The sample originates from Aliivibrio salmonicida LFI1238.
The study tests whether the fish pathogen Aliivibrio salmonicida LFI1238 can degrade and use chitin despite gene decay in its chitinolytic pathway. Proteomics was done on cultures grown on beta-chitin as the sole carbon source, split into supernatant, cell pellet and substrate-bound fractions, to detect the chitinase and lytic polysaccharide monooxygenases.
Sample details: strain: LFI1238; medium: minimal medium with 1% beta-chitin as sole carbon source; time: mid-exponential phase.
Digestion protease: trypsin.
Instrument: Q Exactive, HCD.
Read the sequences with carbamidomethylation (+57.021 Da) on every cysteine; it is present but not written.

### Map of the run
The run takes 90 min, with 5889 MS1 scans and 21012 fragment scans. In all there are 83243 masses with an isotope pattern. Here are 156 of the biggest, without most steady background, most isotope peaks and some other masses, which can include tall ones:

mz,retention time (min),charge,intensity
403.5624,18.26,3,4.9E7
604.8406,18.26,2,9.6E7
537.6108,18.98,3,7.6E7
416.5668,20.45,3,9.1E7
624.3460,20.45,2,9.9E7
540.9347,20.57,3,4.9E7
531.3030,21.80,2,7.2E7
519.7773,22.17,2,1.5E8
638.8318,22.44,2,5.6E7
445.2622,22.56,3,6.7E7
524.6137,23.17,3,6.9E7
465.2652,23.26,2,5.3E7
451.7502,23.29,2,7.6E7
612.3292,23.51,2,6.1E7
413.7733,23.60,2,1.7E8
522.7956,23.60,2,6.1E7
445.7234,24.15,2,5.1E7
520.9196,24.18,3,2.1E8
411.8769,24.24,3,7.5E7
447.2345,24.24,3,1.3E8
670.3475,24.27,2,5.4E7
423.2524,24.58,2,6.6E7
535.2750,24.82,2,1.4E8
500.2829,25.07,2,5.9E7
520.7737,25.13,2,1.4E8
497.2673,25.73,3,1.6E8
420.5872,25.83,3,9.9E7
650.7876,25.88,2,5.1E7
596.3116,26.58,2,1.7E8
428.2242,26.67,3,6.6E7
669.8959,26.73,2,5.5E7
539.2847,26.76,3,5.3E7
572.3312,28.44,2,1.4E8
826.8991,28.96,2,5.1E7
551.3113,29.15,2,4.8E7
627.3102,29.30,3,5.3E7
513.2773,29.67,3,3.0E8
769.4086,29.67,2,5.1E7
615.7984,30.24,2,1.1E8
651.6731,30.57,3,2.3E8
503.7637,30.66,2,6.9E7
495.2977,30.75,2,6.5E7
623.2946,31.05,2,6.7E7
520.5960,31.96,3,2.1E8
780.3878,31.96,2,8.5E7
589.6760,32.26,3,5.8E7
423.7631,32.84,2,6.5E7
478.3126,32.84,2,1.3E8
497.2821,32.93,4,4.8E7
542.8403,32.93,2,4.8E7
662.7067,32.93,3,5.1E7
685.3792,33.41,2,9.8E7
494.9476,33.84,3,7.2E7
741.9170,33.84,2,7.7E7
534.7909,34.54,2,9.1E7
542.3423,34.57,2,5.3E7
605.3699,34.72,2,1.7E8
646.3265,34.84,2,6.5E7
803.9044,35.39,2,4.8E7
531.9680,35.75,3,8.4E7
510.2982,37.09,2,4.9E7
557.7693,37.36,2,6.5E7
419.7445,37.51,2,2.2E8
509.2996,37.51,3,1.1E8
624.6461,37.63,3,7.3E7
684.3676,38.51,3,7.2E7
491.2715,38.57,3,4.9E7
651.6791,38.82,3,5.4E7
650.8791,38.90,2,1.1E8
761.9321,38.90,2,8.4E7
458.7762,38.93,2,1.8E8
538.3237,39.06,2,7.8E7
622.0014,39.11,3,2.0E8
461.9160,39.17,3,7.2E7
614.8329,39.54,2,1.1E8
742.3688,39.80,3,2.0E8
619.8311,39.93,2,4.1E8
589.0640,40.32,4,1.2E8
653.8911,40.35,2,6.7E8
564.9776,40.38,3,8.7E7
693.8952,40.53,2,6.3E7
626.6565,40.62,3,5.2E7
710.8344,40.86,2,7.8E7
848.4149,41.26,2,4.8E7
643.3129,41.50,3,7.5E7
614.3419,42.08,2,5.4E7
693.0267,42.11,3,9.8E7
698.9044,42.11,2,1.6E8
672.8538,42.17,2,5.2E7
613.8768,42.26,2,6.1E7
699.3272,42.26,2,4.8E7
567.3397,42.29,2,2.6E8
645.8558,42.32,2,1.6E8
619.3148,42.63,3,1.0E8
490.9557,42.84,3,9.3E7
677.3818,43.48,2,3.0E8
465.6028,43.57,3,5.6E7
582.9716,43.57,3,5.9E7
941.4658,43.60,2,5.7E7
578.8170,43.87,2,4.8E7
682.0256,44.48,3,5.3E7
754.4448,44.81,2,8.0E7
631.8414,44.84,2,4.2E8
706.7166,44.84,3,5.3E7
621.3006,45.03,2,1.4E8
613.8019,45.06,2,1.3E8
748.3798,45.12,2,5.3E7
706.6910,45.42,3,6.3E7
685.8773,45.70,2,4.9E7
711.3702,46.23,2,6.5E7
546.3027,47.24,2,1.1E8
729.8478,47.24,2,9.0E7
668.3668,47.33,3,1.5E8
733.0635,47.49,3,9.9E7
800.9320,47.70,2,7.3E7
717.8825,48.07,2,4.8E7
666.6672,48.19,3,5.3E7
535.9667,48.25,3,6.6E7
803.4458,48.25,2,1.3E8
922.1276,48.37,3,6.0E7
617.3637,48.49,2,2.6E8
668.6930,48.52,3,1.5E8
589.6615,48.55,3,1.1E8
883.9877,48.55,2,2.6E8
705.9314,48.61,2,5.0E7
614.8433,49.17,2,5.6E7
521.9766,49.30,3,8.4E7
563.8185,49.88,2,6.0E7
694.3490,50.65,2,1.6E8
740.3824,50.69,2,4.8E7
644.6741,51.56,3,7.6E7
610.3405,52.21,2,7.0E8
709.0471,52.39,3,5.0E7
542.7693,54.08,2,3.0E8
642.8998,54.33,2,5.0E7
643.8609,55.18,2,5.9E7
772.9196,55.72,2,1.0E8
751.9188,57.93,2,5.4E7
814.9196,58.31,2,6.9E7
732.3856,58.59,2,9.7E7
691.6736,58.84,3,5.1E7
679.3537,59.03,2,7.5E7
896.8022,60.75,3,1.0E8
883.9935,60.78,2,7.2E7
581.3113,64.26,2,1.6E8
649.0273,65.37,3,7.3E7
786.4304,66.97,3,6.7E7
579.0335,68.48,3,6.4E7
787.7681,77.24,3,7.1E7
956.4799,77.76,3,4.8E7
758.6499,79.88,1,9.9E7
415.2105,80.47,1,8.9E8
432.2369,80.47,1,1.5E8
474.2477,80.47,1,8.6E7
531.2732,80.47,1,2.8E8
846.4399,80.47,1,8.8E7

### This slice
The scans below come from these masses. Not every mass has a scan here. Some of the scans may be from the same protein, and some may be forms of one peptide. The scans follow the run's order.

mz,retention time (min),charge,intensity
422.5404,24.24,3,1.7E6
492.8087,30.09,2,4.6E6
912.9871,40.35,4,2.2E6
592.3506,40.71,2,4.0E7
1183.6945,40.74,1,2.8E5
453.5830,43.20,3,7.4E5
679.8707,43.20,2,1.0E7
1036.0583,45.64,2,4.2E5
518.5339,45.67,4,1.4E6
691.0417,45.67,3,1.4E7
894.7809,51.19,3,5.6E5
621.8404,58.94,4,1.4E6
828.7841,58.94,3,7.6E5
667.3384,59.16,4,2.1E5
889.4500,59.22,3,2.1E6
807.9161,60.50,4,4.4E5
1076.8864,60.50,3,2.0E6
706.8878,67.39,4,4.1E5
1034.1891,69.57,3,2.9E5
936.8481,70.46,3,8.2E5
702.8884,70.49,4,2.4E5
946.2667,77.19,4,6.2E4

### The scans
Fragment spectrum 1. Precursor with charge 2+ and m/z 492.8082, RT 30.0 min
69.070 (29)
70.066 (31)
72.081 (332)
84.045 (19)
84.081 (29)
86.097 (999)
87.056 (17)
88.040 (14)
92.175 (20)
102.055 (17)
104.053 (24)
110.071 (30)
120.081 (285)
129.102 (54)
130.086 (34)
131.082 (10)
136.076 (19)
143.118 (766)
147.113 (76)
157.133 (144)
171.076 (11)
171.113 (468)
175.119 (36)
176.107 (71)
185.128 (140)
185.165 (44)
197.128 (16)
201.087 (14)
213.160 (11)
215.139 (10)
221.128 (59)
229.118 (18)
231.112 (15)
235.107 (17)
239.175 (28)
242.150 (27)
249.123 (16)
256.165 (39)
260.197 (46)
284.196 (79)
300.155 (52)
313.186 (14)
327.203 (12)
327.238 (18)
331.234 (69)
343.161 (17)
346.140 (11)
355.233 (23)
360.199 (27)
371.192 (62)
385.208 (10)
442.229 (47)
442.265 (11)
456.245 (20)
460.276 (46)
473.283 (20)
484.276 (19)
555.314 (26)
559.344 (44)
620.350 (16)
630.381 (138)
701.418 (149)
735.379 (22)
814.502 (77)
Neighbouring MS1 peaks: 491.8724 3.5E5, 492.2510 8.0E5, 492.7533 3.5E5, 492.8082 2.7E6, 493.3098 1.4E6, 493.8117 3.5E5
Peaks accounted for: 72.081 [imm. V] | 84.045 [imm. E-H2O] | 84.081 [imm. K-NH3] | 86.097 [imm. L/I] | 102.055 [imm. E] | 129.102 [y1-H2O] | 130.086 [y1-NH3] | 143.118 [a2] | 147.113 [y1] | 157.133 [IA-CO internal] | 171.113 [b2] | 185.128 [IA internal] | 185.165 [VI-CO internal] | 201.087 [EA internal] | 213.160 [VI internal] | 229.118 [VE internal] | 242.150 [AAV internal] | 256.165 [IAA internal] | 260.197 [y2] | 284.196 [b3] | 300.155 [AVE internal] | 327.238 [a4] | 331.234 [y3] | 355.233 [b4] | 371.192 [AAVE internal] | 442.265 [y4-H2O] | 460.276 [y4] | 559.344 [y5] | 630.381 [y6] | 701.418 [y7] | 814.502 [y8]
Peptide: AVIAAVEALK
P(correct): 99%
Source protein: Chaperonin GroEL (groL1, B6ENX0)

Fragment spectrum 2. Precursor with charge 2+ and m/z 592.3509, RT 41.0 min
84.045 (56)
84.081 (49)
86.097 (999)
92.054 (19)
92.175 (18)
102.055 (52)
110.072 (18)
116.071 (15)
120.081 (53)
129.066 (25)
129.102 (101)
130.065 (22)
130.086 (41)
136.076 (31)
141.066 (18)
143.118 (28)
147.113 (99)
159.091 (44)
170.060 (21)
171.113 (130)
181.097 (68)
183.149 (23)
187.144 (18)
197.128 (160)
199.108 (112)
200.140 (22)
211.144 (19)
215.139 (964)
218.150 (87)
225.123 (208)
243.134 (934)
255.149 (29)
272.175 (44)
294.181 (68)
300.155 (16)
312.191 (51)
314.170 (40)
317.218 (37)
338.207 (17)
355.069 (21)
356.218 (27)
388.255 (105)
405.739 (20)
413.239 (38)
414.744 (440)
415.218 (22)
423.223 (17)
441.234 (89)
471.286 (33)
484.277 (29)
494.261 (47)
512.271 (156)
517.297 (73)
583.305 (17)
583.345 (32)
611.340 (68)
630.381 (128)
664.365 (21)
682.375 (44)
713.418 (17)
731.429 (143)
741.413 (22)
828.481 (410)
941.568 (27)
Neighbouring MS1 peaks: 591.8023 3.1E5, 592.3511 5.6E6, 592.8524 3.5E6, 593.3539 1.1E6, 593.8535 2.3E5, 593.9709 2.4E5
Peaks accounted for: 84.045 [imm. E-H2O] | 84.081 [imm. K-NH3] | 86.097 [imm. L/I] | 102.055 [a1] | 129.102 [y1-H2O] | 130.086 [y1-NH3] | 143.118 [AV-CO internal] | 147.113 [y1] | 171.113 [AV internal] | 181.097 [PT-H2O internal] | 183.149 [LP-CO internal] | 199.108 [PT internal] | 200.140 [y2-H2O] | 211.144 [LP internal] | 215.139 [a2] | 218.150 [y2] | 225.123 [b2-H2O] | 243.134 [b2] | 294.181 [LPT-H2O internal] | 300.155 [EAV internal] | 312.191 [LPT internal] | 314.170 [LEA internal] | 317.218 [y3] | 338.207 [b3-H2O] | 356.218 [b3] | 388.255 [y4] | 405.739 [y8-H2O 2+] | 413.239 [LEAV internal] | 414.744 [y8 2+] | 415.218 [TLEA internal] | 441.234 [PTLE internal] | 471.286 [y9 2+] | 512.271 [PTLEA internal] | 517.297 [y5] | 583.345 [p-H2O 2+] | 611.340 [PTLEAV internal] | 630.381 [y6] | 713.418 [y7-H2O] | 731.429 [y7] | 828.481 [y8] | 941.568 [y9]
Peptide: ELLPTLEAVAK
P(correct): 99%
Source protein: Chaperonin GroEL (groL1, B6ENX0)

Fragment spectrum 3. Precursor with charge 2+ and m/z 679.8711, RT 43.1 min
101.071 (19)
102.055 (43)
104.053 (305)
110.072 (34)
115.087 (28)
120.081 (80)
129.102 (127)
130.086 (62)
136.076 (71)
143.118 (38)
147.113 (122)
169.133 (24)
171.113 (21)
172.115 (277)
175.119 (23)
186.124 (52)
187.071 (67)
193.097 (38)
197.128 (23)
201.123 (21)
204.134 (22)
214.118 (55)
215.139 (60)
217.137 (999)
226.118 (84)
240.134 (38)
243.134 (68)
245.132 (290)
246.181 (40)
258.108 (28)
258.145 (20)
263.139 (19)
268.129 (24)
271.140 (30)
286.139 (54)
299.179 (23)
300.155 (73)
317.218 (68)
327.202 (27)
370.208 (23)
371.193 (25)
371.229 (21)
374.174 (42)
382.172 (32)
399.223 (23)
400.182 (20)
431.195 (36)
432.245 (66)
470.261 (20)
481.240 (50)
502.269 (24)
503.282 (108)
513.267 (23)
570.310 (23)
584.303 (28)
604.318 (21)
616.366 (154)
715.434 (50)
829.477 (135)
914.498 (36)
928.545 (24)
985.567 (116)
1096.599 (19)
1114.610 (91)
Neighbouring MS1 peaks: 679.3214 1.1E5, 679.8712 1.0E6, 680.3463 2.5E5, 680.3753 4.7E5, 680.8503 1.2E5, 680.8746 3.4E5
Peaks accounted for: 102.055 [imm. E] | 104.053 [imm. M] | 129.102 [y1-H2O] | 130.086 [y1-NH3] | 143.118 [AV-CO internal] | 147.113 [y1] | 171.113 [AV internal] | 186.124 [VN-CO internal] | 187.071 [EG internal] | 214.118 [VN internal] | 215.139 [LE-CO internal] | 217.137 [a2] | 243.134 [LE internal] | 245.132 [b2] | 246.181 [y2] | 258.108 [ADA internal] | 268.129 [EGV-H2O internal] | 271.140 [GVN internal] | 286.139 [EGV internal] | 300.155 [LEG internal] | 317.218 [y3] | 327.202 [NVL internal] | 370.208 [GVNV internal] | 371.193 [LADA internal] | 374.174 [b3] | 399.223 [LEGV internal] | 400.182 [EGVN internal] | 431.195 [b4] | 432.245 [y4] | 503.282 [y5] | 616.366 [y6] | 715.434 [y7] | 829.477 [y8] | 928.545 [y9] | 985.567 [y10] | 1096.599 [y11-H2O] | 1114.610 [y11]
Peptide: MLEGVNVLADAVK
P(correct): 99%
Source protein: Chaperonin GroEL (groL1, B6ENX0)

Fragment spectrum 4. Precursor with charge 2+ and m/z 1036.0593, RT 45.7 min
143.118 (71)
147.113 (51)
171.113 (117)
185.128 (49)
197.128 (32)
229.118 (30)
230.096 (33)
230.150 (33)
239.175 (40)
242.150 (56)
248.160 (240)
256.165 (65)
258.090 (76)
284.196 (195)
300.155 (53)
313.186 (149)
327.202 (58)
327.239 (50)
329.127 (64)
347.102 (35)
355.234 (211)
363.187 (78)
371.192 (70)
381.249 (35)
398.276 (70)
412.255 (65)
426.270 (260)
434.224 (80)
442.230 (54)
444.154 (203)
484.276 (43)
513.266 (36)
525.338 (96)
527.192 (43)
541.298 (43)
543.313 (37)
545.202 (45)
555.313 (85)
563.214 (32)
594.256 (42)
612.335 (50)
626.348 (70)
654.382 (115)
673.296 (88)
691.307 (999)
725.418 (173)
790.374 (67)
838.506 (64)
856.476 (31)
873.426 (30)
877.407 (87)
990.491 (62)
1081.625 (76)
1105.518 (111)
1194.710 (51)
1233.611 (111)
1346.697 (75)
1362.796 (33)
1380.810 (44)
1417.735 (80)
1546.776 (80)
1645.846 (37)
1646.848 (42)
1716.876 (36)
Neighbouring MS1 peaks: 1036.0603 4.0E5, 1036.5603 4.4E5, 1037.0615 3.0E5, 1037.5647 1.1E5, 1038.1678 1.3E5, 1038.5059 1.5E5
Against scan 1, the neutral mass is about 1086.50 Da heavier. Recurring here: that scan's b2, b3, b4 and y1. Shifted by that mass: that scan's y2 to 1346.697 (y12 here), y3 to 1417.735 (y13 here), y4 to 1546.776 (y14 here), y5 to 1645.846 (y15 here), y6 to 1716.876 (y16 here).
Peaks accounted for: 143.118 [a2] | 147.113 [y1] | 171.113 [b2] | 185.128 [IA internal] | 197.128 [VP internal] | 229.118 [VE internal] | 230.096 [PC-CO internal] | 230.150 [y2-H2O] | 242.150 [AAV internal] | 248.160 [y2] | 256.165 [IAA internal] | 258.090 [PC internal] | 284.196 [b3] | 300.155 [AVE internal] | 327.239 [a4] | 329.127 [PCA internal] | 347.102 [CAD internal] | 355.234 [b4] | 363.187 [y3] | 371.192 [AAVE internal] | 398.276 [a5] | 426.270 [b5] | 434.224 [y4] | 444.154 [PCAD internal] | 525.338 [b6] | 545.202 [PCADT internal] | 594.256 [y5] | 654.382 [b7] | 673.296 [y6-H2O] | 691.307 [y6] | 725.418 [b8] | 790.374 [y7] | 838.506 [b9] | 877.407 [y8] | 990.491 [y9] | 1081.625 [b11] | 1105.518 [y10] | 1194.710 [b12] | 1233.611 [y11] | 1346.697 [y12] | 1362.796 [b14-H2O] | 1380.810 [b14] | 1417.735 [y13] | 1546.776 [y14] | 1645.846 [y15] | 1646.848 [y15 M+1] | 1716.876 [y16]
Peptide: AVIAAVEALKDLSVPCADTK
P(correct): 99%
Source protein: Chaperonin GroEL (groL1, B6ENX0)

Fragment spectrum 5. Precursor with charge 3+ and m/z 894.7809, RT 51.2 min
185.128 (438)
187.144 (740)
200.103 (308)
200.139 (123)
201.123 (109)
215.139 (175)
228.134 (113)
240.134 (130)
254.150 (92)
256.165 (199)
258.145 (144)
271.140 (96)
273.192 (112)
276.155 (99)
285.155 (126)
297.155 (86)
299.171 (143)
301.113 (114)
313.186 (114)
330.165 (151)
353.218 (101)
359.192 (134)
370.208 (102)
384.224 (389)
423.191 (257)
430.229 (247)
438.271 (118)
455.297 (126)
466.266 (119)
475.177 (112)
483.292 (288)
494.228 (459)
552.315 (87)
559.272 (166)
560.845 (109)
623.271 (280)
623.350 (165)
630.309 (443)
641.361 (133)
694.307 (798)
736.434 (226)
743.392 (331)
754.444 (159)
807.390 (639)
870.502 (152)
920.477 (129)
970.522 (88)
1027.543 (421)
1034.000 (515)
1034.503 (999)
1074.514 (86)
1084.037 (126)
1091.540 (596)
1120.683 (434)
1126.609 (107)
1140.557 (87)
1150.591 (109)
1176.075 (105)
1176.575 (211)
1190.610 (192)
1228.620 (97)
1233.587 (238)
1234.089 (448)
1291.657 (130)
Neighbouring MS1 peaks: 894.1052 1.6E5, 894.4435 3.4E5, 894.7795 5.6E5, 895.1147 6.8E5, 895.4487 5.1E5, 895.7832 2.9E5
Peaks accounted for: 185.128 [b2] | 187.144 [TI-CO internal] | 200.103 [AQ internal] | 200.139 [QV-CO internal] | 201.123 [IS internal] | 215.139 [TI internal] | 228.134 [QV internal] | 256.165 [b3] | 258.145 [y2-H2O] | 271.140 [VGN internal] | 276.155 [y2] | 285.155 [QVG internal] | 299.171 [AQV internal] | 313.186 [IAQ internal] | 359.192 [y3-CH4SO] | 384.224 [b4] | 423.191 [y3] | 430.229 [y4-CH4SO] | 455.297 [a5] | 466.266 [b5-NH3] | 483.292 [b5] | 494.228 [y4] | 559.272 [y5-CH4SO] | 623.271 [y5] | 623.350 [b7-H2O] | 630.309 [y6-CH4SO] | 641.361 [b7] | 694.307 [y6] | 736.434 [b8-H2O] | 743.392 [y7-CH4SO] | 754.444 [b8] | 807.390 [y7] | 920.477 [y8] | 970.522 [y9-CH4SO] | 1027.543 [y10-CH4SO] | 1074.514 [y10-NH3] | 1091.540 [y10] | 1126.609 [y11-CH4SO] | 1190.610 [y11] | 1228.620 [b13] | 1291.657 [y12]
Peptide: AIAQVGTISANSDYTVGNLIAEAM(+15.99)EK
P(correct): 99%
Source protein: Chaperonin GroEL (groL1, B6ENX0)

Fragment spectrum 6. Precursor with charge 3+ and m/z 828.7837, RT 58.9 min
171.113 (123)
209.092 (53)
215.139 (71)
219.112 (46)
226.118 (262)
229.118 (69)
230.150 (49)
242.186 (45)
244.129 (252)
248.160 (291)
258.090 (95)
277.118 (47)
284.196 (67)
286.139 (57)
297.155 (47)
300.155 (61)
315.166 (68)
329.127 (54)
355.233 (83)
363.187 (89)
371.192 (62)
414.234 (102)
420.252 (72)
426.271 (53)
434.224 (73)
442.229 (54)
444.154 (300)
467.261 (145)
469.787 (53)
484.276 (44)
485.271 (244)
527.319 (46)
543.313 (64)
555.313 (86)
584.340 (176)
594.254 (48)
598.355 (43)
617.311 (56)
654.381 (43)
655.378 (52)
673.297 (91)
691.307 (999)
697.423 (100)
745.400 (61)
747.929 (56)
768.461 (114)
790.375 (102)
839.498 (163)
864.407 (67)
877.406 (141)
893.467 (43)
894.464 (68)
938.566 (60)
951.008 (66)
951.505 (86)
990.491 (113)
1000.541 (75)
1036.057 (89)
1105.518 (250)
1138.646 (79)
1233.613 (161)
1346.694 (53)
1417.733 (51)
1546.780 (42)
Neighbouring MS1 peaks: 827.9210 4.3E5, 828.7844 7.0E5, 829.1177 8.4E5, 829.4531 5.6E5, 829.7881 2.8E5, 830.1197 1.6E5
Against scan 4, this peptide measures about 413.23 Da heavier. The peaks in common include that scan's y7, y8, y9, y10, y11, y12, y13 and y14. Shifted by that mass: scan 4's b2 to 584.340 (b6 here), b3 to 697.423 (b7 here), b4 to 768.461 (b8 here), b5 to 839.498 (b9 here), b6 to 938.566 (b10 here).
Peaks accounted for: 171.113 [b2] | 229.118 [ID internal] | 230.150 [y2-H2O] | 242.186 [LK internal] | 244.129 [DK internal] | 248.160 [y2] | 258.090 [PC internal] | 284.196 [AVI internal] | 286.139 [b3] | 300.155 [AVE internal] | 315.166 [DKA internal] | 329.127 [PCA internal] | 355.233 [AVIA internal] | 363.187 [y3] | 371.192 [AAVE internal] | 414.234 [b4] | 420.252 [b9 2+] | 434.224 [y4] | 444.154 [PCAD internal] | 467.261 [b5-H2O] | 469.787 [b10 2+] | 485.271 [b5] | 584.340 [b6] | 594.254 [y5] | 617.311 [y11 2+] | 673.297 [y6-H2O] | 691.307 [y6] | 697.423 [b7] | 747.929 [b15 2+] | 768.461 [b8] | 790.375 [y7] | 839.498 [b9] | 877.406 [y8] | 894.464 [y17 2+] | 938.566 [b10] | 951.008 [y18 2+] | 951.505 [y18 2+ M+1] | 990.491 [y9] | 1000.541 [y19 2+] | 1036.057 [y20 2+] | 1105.518 [y10] | 1138.646 [b12] | 1233.613 [y11] | 1346.694 [y12] | 1417.733 [y13] | 1546.780 [y14]
Peptide: GIDKAVIAAVEALKDLSVPCADTK
P(correct): 99%
Source protein: Chaperonin GroEL (groL1, B6ENX0)

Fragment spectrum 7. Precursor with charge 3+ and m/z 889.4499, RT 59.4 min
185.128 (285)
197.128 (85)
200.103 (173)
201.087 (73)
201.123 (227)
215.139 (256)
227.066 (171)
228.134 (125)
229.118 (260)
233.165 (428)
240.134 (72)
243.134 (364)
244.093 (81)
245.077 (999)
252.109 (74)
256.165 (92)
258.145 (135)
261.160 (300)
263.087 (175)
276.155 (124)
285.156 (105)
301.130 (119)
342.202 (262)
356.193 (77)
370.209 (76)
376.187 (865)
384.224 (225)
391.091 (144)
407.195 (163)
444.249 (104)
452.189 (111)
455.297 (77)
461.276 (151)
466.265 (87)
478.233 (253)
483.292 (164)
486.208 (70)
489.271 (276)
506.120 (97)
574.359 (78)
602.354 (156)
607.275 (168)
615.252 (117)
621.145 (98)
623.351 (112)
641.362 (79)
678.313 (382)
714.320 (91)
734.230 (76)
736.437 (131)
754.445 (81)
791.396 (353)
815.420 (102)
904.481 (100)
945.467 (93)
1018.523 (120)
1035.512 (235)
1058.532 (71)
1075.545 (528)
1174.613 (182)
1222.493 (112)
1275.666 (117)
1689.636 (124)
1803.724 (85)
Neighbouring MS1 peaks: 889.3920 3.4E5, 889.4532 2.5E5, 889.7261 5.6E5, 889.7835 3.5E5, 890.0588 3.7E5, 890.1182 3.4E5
Compared with scan 5, this peptide measures about 15.99 Da lighter. Recurring here: scan 5's b2, b3, b4, b5, b7, b8 and y2. Moved by the same mass: that scan's y3 to 407.195, y4 to 478.233, y5 to 607.275, y6 to 678.313, y7 to 791.396.
Peaks accounted for: 185.128 [b2] | 256.165 [b3] | 258.145 [y2-H2O] | 276.155 [y2] | 285.156 [QVG internal] | 356.193 [AQVG internal] | 384.224 [b4] | 407.195 [y3] | 455.297 [a5] | 466.265 [b5-NH3] | 478.233 [y4] | 483.292 [b5] | 607.275 [y5] | 623.351 [b7-H2O] | 641.362 [b7] | 678.313 [y6] | 736.437 [b8-H2O] | 754.445 [b8] | 791.396 [y7] | 904.481 [y8] | 1018.523 [y9] | 1075.545 [y10] | 1174.613 [y11] | 1275.666 [y12]
Peptide: AIAQVGTISANSDYTVGNLIAEAMEK
P(correct): 99%
Source protein: Chaperonin GroEL (groL1, B6ENX0)
Further peaks fit a co-eluting peptide: FLDLLDDCDDVQQVYHNAELED, charge 3, m/z 889.39; its peaks: 261.160 [b2] | 263.087 [y2] | 376.187 [b3] | 489.271 [b4] | 602.354 [b5] | 1222.493 [b10]

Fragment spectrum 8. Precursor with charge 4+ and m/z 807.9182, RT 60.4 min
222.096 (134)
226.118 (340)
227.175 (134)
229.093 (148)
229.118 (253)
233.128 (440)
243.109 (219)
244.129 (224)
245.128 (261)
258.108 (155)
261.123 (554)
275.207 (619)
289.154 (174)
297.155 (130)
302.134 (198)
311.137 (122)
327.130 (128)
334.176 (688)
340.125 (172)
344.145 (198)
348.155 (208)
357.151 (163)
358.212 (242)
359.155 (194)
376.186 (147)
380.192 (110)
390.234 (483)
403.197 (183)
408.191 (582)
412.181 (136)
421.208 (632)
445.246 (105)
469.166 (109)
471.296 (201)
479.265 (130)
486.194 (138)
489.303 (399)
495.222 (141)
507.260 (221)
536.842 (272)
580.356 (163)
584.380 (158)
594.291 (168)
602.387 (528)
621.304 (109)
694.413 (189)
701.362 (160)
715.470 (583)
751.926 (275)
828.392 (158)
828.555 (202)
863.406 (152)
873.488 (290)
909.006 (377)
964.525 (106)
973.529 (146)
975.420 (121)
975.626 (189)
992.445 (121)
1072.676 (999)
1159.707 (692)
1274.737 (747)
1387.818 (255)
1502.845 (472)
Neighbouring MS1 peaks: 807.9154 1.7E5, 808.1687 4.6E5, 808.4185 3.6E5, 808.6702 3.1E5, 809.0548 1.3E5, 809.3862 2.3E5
Peaks accounted for: 227.175 [IL internal] | 229.093 [NN internal] | 229.118 [DL internal] | 233.128 [PY-CO internal] | 243.109 [NQ internal] | 244.129 [DK internal] | 245.128 [PF internal] | 258.108 [QE internal] | 261.123 [PY internal] | 275.207 [y2] | 302.134 [SVD internal] | 311.137 [YF internal] | 334.176 [b3] | 344.145 [DLD internal] | 348.155 [SPY internal] | 357.151 [NNQ internal] | 358.212 [PFI internal] | 359.155 [GSVD internal] | 390.234 [y3] | 403.197 [b4-H2O] | 408.191 [PYF internal] | 421.208 [b4] | 445.246 [SPFI internal] | 471.296 [y4-H2O] | 486.194 [NNQE internal] | 489.303 [y4] | 495.222 [SPYF internal] | 507.260 [PYFV internal] | 536.842 [y9 2+] | 580.356 [y10 2+] | 584.380 [y5-H2O] | 602.387 [y5] | 621.304 [PYFVN internal] | 694.413 [y12 2+] | 715.470 [y6] | 751.926 [y13 2+] | 828.392 [b7] | 828.555 [y7] | 873.488 [y16 2+] | 909.006 [y17 2+] | 964.525 [y18-H2O 2+] | 973.529 [y18 2+] | 975.626 [y8] | 1072.676 [y9] | 1159.707 [y10] | 1274.737 [y11] | 1387.818 [y12] | 1502.845 [y13]
Peptide: GYLSPYFVNNQEAGSVDLDSPFILLVDKK
P(correct): 99%
Source protein: Chaperonin GroEL (groL1, B6ENX0)

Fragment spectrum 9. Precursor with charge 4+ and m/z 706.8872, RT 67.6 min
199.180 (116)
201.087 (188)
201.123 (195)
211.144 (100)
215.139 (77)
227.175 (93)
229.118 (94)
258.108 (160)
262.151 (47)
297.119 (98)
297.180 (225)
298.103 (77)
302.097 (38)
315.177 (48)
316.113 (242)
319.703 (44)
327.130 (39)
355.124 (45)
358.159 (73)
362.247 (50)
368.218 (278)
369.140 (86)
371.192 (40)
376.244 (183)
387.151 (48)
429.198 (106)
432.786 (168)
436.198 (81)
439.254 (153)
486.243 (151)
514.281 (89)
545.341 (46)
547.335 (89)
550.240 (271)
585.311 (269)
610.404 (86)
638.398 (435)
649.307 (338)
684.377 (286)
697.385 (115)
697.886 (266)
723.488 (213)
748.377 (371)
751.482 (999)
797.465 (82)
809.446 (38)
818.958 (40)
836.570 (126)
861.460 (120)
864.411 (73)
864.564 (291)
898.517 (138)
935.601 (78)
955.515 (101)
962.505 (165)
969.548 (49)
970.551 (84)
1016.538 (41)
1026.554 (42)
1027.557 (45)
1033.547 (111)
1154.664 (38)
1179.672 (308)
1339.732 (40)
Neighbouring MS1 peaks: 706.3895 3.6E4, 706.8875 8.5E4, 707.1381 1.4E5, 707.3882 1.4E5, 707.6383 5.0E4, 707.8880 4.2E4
Peaks accounted for: 199.180 [LL-CO internal] | 201.087 [AE internal] | 201.123 [DI-CO internal] | 211.144 [PL internal] | 215.139 [TL internal] | 227.175 [LL internal] | 229.118 [DI internal] | 258.108 [GEA internal] | 298.103 [AED-H2O internal] | 315.177 [b3] | 316.113 [AED internal] | 319.703 [b6 2+] | 358.159 [EDI internal] | 371.192 [GEAL internal] | 376.244 [b7 2+] | 387.151 [EGEA internal] | 429.198 [IAED internal] | 432.786 [b8 2+] | 436.198 [y3] | 486.243 [y4-CH4SO] | 550.240 [y4] | 585.311 [y5-CH4SO] | 610.404 [a6] | 638.398 [b6] | 649.307 [y5] | 684.377 [y6-CH4SO] | 723.488 [a7] | 748.377 [y6] | 751.482 [b7] | 797.465 [y7-CH4SO] | 836.570 [a8] | 861.460 [y7] | 864.564 [b8] | 935.601 [b9] | 962.505 [y8] | 969.548 [y9-CH4SO] | 1033.547 [y9] | 1179.672 [b11] | 1339.732 [y13-CH4SO]
Peptide: ASRPLLIIAEDIEGEALATLVVNNM(+15.99)R
P(correct): 99%
Source protein: Chaperonin GroEL (groL1, B6ENX0)

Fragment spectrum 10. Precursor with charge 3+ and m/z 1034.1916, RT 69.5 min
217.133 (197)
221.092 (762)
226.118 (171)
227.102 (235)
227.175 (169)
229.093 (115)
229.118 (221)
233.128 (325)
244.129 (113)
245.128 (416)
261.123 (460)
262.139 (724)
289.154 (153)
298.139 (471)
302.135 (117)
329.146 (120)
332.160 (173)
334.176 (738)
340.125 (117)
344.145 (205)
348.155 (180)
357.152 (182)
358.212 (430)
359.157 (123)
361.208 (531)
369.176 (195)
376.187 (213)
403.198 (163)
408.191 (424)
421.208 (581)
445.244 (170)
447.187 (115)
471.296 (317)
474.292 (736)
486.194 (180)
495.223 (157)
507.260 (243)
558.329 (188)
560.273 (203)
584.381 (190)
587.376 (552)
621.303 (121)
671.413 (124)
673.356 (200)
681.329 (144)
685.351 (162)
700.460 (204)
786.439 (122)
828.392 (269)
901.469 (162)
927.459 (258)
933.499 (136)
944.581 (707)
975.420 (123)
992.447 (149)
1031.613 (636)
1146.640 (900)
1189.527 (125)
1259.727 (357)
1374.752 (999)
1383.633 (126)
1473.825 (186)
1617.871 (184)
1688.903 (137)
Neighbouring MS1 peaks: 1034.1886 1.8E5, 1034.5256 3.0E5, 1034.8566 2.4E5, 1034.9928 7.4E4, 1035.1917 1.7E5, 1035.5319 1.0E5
Compared with scan 8, this peptide measures about 128.09 Da lighter. Recurring here: that scan's b3, b4 and b7. Shifted by that mass: scan 8's y3 to 262.139 (y2 here), y4 to 361.208 (y3 here), y5 to 474.292 (y4 here), y6 to 587.376 (y5 here), y7 to 700.460 (y6 here).
Peaks accounted for: 217.133 [PF-CO internal] | 221.092 [b2] | 227.175 [IL internal] | 229.093 [NN internal] | 229.118 [DL internal] | 233.128 [PY-CO internal] | 244.129 [y2-H2O] | 245.128 [PF internal] | 261.123 [PY internal] | 262.139 [y2] | 302.135 [SVD internal] | 329.146 [QEA internal] | 332.160 [SPF internal] | 334.176 [b3] | 344.145 [DLD internal] | 348.155 [SPY internal] | 357.152 [NNQ internal] | 358.212 [PFI internal] | 359.157 [GSVD internal] | 361.208 [y3] | 403.198 [b4-H2O] | 408.191 [PYF internal] | 421.208 [b4] | 445.244 [SPFI internal] | 447.187 [DSPF internal] | 471.296 [PFIL internal] | 474.292 [y4] | 486.194 [NNQE internal] | 495.223 [SPYF internal] | 507.260 [PYFV internal] | 584.381 [PFILL internal] | 587.376 [y5] | 621.303 [PYFVN internal] | 681.329 [b6] | 700.460 [y6] | 828.392 [b7] | 927.459 [b8] | 944.581 [y8] | 1031.613 [y9] | 1146.640 [y10] | 1259.727 [y11] | 1374.752 [y12] | 1473.825 [y13] | 1617.871 [y15] | 1688.903 [y16]
Peptide: GYLSPYFVNNQEAGSVDLDSPFILLVDK
P(correct): 99%
Source protein: Chaperonin GroEL (groL1, B6ENX0)

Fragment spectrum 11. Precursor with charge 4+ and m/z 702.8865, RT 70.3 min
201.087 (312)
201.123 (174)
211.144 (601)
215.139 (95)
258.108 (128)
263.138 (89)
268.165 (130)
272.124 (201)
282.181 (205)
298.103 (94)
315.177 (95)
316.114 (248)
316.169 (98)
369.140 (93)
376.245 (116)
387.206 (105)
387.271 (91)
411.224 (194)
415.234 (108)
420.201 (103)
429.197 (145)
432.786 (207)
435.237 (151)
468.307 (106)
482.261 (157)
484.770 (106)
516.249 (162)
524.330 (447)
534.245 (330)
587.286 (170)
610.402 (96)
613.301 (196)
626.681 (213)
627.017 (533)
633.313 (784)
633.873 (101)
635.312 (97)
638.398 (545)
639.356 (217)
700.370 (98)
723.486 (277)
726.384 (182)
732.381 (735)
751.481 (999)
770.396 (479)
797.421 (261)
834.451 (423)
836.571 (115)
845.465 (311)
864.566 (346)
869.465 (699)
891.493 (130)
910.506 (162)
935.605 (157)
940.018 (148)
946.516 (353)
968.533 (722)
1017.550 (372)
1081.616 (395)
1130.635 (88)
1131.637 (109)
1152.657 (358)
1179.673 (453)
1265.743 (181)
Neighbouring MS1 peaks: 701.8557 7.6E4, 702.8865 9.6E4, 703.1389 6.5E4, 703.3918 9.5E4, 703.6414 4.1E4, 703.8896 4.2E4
Against scan 9, this peptide measures about 16.00 Da lighter. Recurring here: that scan's b3, b6, b7, b7 2+, b8, b8 2+, b9 and b11. Moved by the same mass: that scan's y3 to 420.201, y4 to 534.245, y5 to 633.313, y6 to 732.381, y7 to 845.465.
Peaks accounted for: 258.108 [GEA internal] | 298.103 [AED-H2O internal] | 315.177 [b3] | 316.114 [AED internal] | 376.245 [b7 2+] | 420.201 [y3] | 429.197 [IAED internal] | 432.786 [b8 2+] | 468.307 [b9 2+] | 534.245 [y4] | 610.402 [a6] | 633.313 [y5] | 638.398 [b6] | 723.486 [a7] | 732.381 [y6] | 751.481 [b7] | 836.571 [a8] | 845.465 [y7] | 864.566 [b8] | 935.605 [b9] | 946.516 [y8] | 1017.550 [y9] | 1130.635 [y10] | 1131.637 [y10 M+1] | 1179.673 [b11]
Peptide: ASRPLLIIAEDIEGEALATLVVNNMR
P(correct): 99%
Source protein: Chaperonin GroEL (groL1, B6ENX0)

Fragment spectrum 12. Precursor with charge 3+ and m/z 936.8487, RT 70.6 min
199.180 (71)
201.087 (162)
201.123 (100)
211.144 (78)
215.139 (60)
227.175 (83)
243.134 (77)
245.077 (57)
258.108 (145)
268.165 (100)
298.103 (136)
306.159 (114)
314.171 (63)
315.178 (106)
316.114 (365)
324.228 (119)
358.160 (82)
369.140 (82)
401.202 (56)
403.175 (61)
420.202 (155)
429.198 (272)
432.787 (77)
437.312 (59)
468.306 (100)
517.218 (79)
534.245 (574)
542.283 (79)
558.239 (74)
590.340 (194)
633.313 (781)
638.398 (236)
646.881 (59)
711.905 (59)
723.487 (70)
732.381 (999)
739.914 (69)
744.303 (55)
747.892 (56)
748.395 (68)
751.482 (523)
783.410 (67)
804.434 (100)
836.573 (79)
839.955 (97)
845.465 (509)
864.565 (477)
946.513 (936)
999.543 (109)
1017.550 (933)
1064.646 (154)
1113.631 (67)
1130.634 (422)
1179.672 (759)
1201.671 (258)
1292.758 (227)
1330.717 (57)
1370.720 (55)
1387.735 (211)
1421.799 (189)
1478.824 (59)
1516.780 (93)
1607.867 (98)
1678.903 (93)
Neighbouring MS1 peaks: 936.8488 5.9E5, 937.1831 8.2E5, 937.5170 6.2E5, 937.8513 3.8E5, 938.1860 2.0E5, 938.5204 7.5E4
Same neutral mass as scan 11, at another charge and at about the same time. The peaks in common include that scan's y3, y4, y5, y6, y7, y8, y9 and y10.
Peaks accounted for: 199.180 [LL-CO internal] | 201.087 [AE internal] | 211.144 [PL internal] | 215.139 [TL internal] | 227.175 [LL internal] | 243.134 [IE internal] | 245.077 [ED internal] | 258.108 [GEA internal] | 298.103 [AED-H2O internal] | 306.159 [y2] | 314.171 [IAE internal] | 315.178 [b3] | 316.114 [AED internal] | 324.228 [PLL internal] | 358.160 [EDI internal] | 403.175 [y3-NH3] | 420.202 [y3] | 429.198 [IAED internal] | 432.787 [b8 2+] | 437.312 [PLLI internal] | 468.306 [b9 2+] | 517.218 [y4-NH3] | 534.245 [y4] | 590.340 [b11 2+] | 633.313 [y5] | 638.398 [b6] | 646.881 [b12 2+] | 723.487 [a7] | 732.381 [y6] | 739.914 [b14 2+] | 751.482 [b7] | 804.434 [b15 2+] | 836.573 [a8] | 839.955 [b16 2+] | 845.465 [y7] | 864.565 [b8] | 946.513 [y8] | 999.543 [y9-H2O] | 1017.550 [y9] | 1064.646 [b10] | 1130.634 [y10] | 1179.672 [b11] | 1201.671 [y11] | 1292.758 [b12] | 1330.717 [y12] | 1370.720 [y13-NH3] | 1387.735 [y13] | 1421.799 [b13] | 1478.824 [b14] | 1516.780 [y14] | 1607.867 [b15] | 1678.903 [b16]
Peptide: ASRPLLIIAEDIEGEALATLVVNNMR
P(correct): 99%
Source protein: Chaperonin GroEL (groL1, B6ENX0)

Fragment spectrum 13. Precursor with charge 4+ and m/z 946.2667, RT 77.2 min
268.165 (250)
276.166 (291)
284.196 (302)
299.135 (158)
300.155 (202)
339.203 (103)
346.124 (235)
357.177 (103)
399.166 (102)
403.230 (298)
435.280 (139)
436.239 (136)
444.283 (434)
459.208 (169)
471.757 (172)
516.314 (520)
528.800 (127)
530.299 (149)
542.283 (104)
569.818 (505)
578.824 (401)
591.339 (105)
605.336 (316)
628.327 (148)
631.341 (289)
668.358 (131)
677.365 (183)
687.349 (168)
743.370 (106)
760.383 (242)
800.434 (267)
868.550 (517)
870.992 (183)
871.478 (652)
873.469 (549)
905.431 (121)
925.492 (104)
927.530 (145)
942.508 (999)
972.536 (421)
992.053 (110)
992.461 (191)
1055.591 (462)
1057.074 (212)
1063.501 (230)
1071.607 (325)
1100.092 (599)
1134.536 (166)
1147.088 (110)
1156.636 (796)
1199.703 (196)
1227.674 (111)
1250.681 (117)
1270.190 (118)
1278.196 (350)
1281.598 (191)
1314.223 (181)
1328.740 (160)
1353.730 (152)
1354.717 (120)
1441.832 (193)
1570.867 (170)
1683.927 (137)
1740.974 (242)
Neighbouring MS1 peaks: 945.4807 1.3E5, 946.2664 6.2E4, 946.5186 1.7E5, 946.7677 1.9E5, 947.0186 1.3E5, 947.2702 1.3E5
Peaks accounted for: 284.196 [IGL internal] | 300.155 [DIA internal] | 346.124 [SEE internal] | 357.177 [LQD internal] | 403.230 [y4] | 436.239 [b8 2+] | 459.208 [ISEE internal] | 471.757 [b9 2+] | 516.314 [y5] | 569.818 [b11-H2O 2+] | 578.824 [b11 2+] | 605.336 [b12-H2O 2+] | 631.341 [y6] | 677.365 [b14-H2O 2+] | 687.349 [b6] | 760.383 [y7] | 800.434 [b7] | 870.992 [y16 2+] | 871.478 [b8] | 873.469 [y8] | 927.530 [y17 2+] | 942.508 [b9] | 972.536 [y9] | 992.053 [y18 2+] | 1055.591 [b10] | 1071.607 [y10] | 1100.092 [y20 2+] | 1156.636 [b11] | 1199.703 [y11] | 1227.674 [b12] | 1278.196 [y24 2+] | 1328.740 [y12] | 1353.730 [b14-H2O] | 1441.832 [y13] | 1570.867 [y14] | 1740.974 [y16]
Peptide: KAMLQDIAALTAGSVISEEIGLELEKVVLEDLGQAK
P(correct): 99%
Source protein: Chaperonin GroEL (groL1, B6ENX0)

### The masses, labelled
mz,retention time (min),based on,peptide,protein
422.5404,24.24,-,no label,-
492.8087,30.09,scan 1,AVIAAVEALK,groL1
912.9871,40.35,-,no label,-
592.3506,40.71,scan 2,ELLPTLEAVAK,groL1
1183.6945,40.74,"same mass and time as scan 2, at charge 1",ELLPTLEAVAK,groL1
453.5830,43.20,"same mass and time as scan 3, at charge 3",MLEGVNVLADAVK,groL1
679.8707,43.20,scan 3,MLEGVNVLADAVK,groL1
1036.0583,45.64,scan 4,AVIAAVEALKDLSVPCADTK,groL1
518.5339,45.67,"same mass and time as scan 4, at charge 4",AVIAAVEALKDLSVPCADTK,groL1
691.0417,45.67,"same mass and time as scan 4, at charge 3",AVIAAVEALKDLSVPCADTK,groL1
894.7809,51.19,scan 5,AIAQVGTISANSDYTVGNLIAEAM(+15.99)EK,groL1
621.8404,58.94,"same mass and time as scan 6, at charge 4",GIDKAVIAAVEALKDLSVPCADTK,groL1
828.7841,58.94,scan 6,GIDKAVIAAVEALKDLSVPCADTK,groL1
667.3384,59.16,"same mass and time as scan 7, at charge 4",AIAQVGTISANSDYTVGNLIAEAMEK,groL1
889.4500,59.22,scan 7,AIAQVGTISANSDYTVGNLIAEAMEK,groL1
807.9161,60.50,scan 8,GYLSPYFVNNQEAGSVDLDSPFILLVDKK,groL1
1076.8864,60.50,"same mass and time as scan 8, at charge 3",GYLSPYFVNNQEAGSVDLDSPFILLVDKK,groL1
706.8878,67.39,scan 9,ASRPLLIIAEDIEGEALATLVVNNM(+15.99)R,groL1
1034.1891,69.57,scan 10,GYLSPYFVNNQEAGSVDLDSPFILLVDK,groL1
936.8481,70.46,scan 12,ASRPLLIIAEDIEGEALATLVVNNMR,groL1
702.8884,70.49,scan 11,ASRPLLIIAEDIEGEALATLVVNNMR,groL1
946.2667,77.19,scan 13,KAMLQDIAALTAGSVISEEIGLELEKVVLEDLGQAK,groL1

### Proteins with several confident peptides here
- Scans 1, 2, 3, 4, 5, 6, 7, 8, 9, 10, 11, 12 and 13: 10 peptides of Chaperonin GroEL (groL1, B6ENX0). These scans cover residues 16-28, 119-168, 198-226, 232-268 and 286-321 of its 545 residues.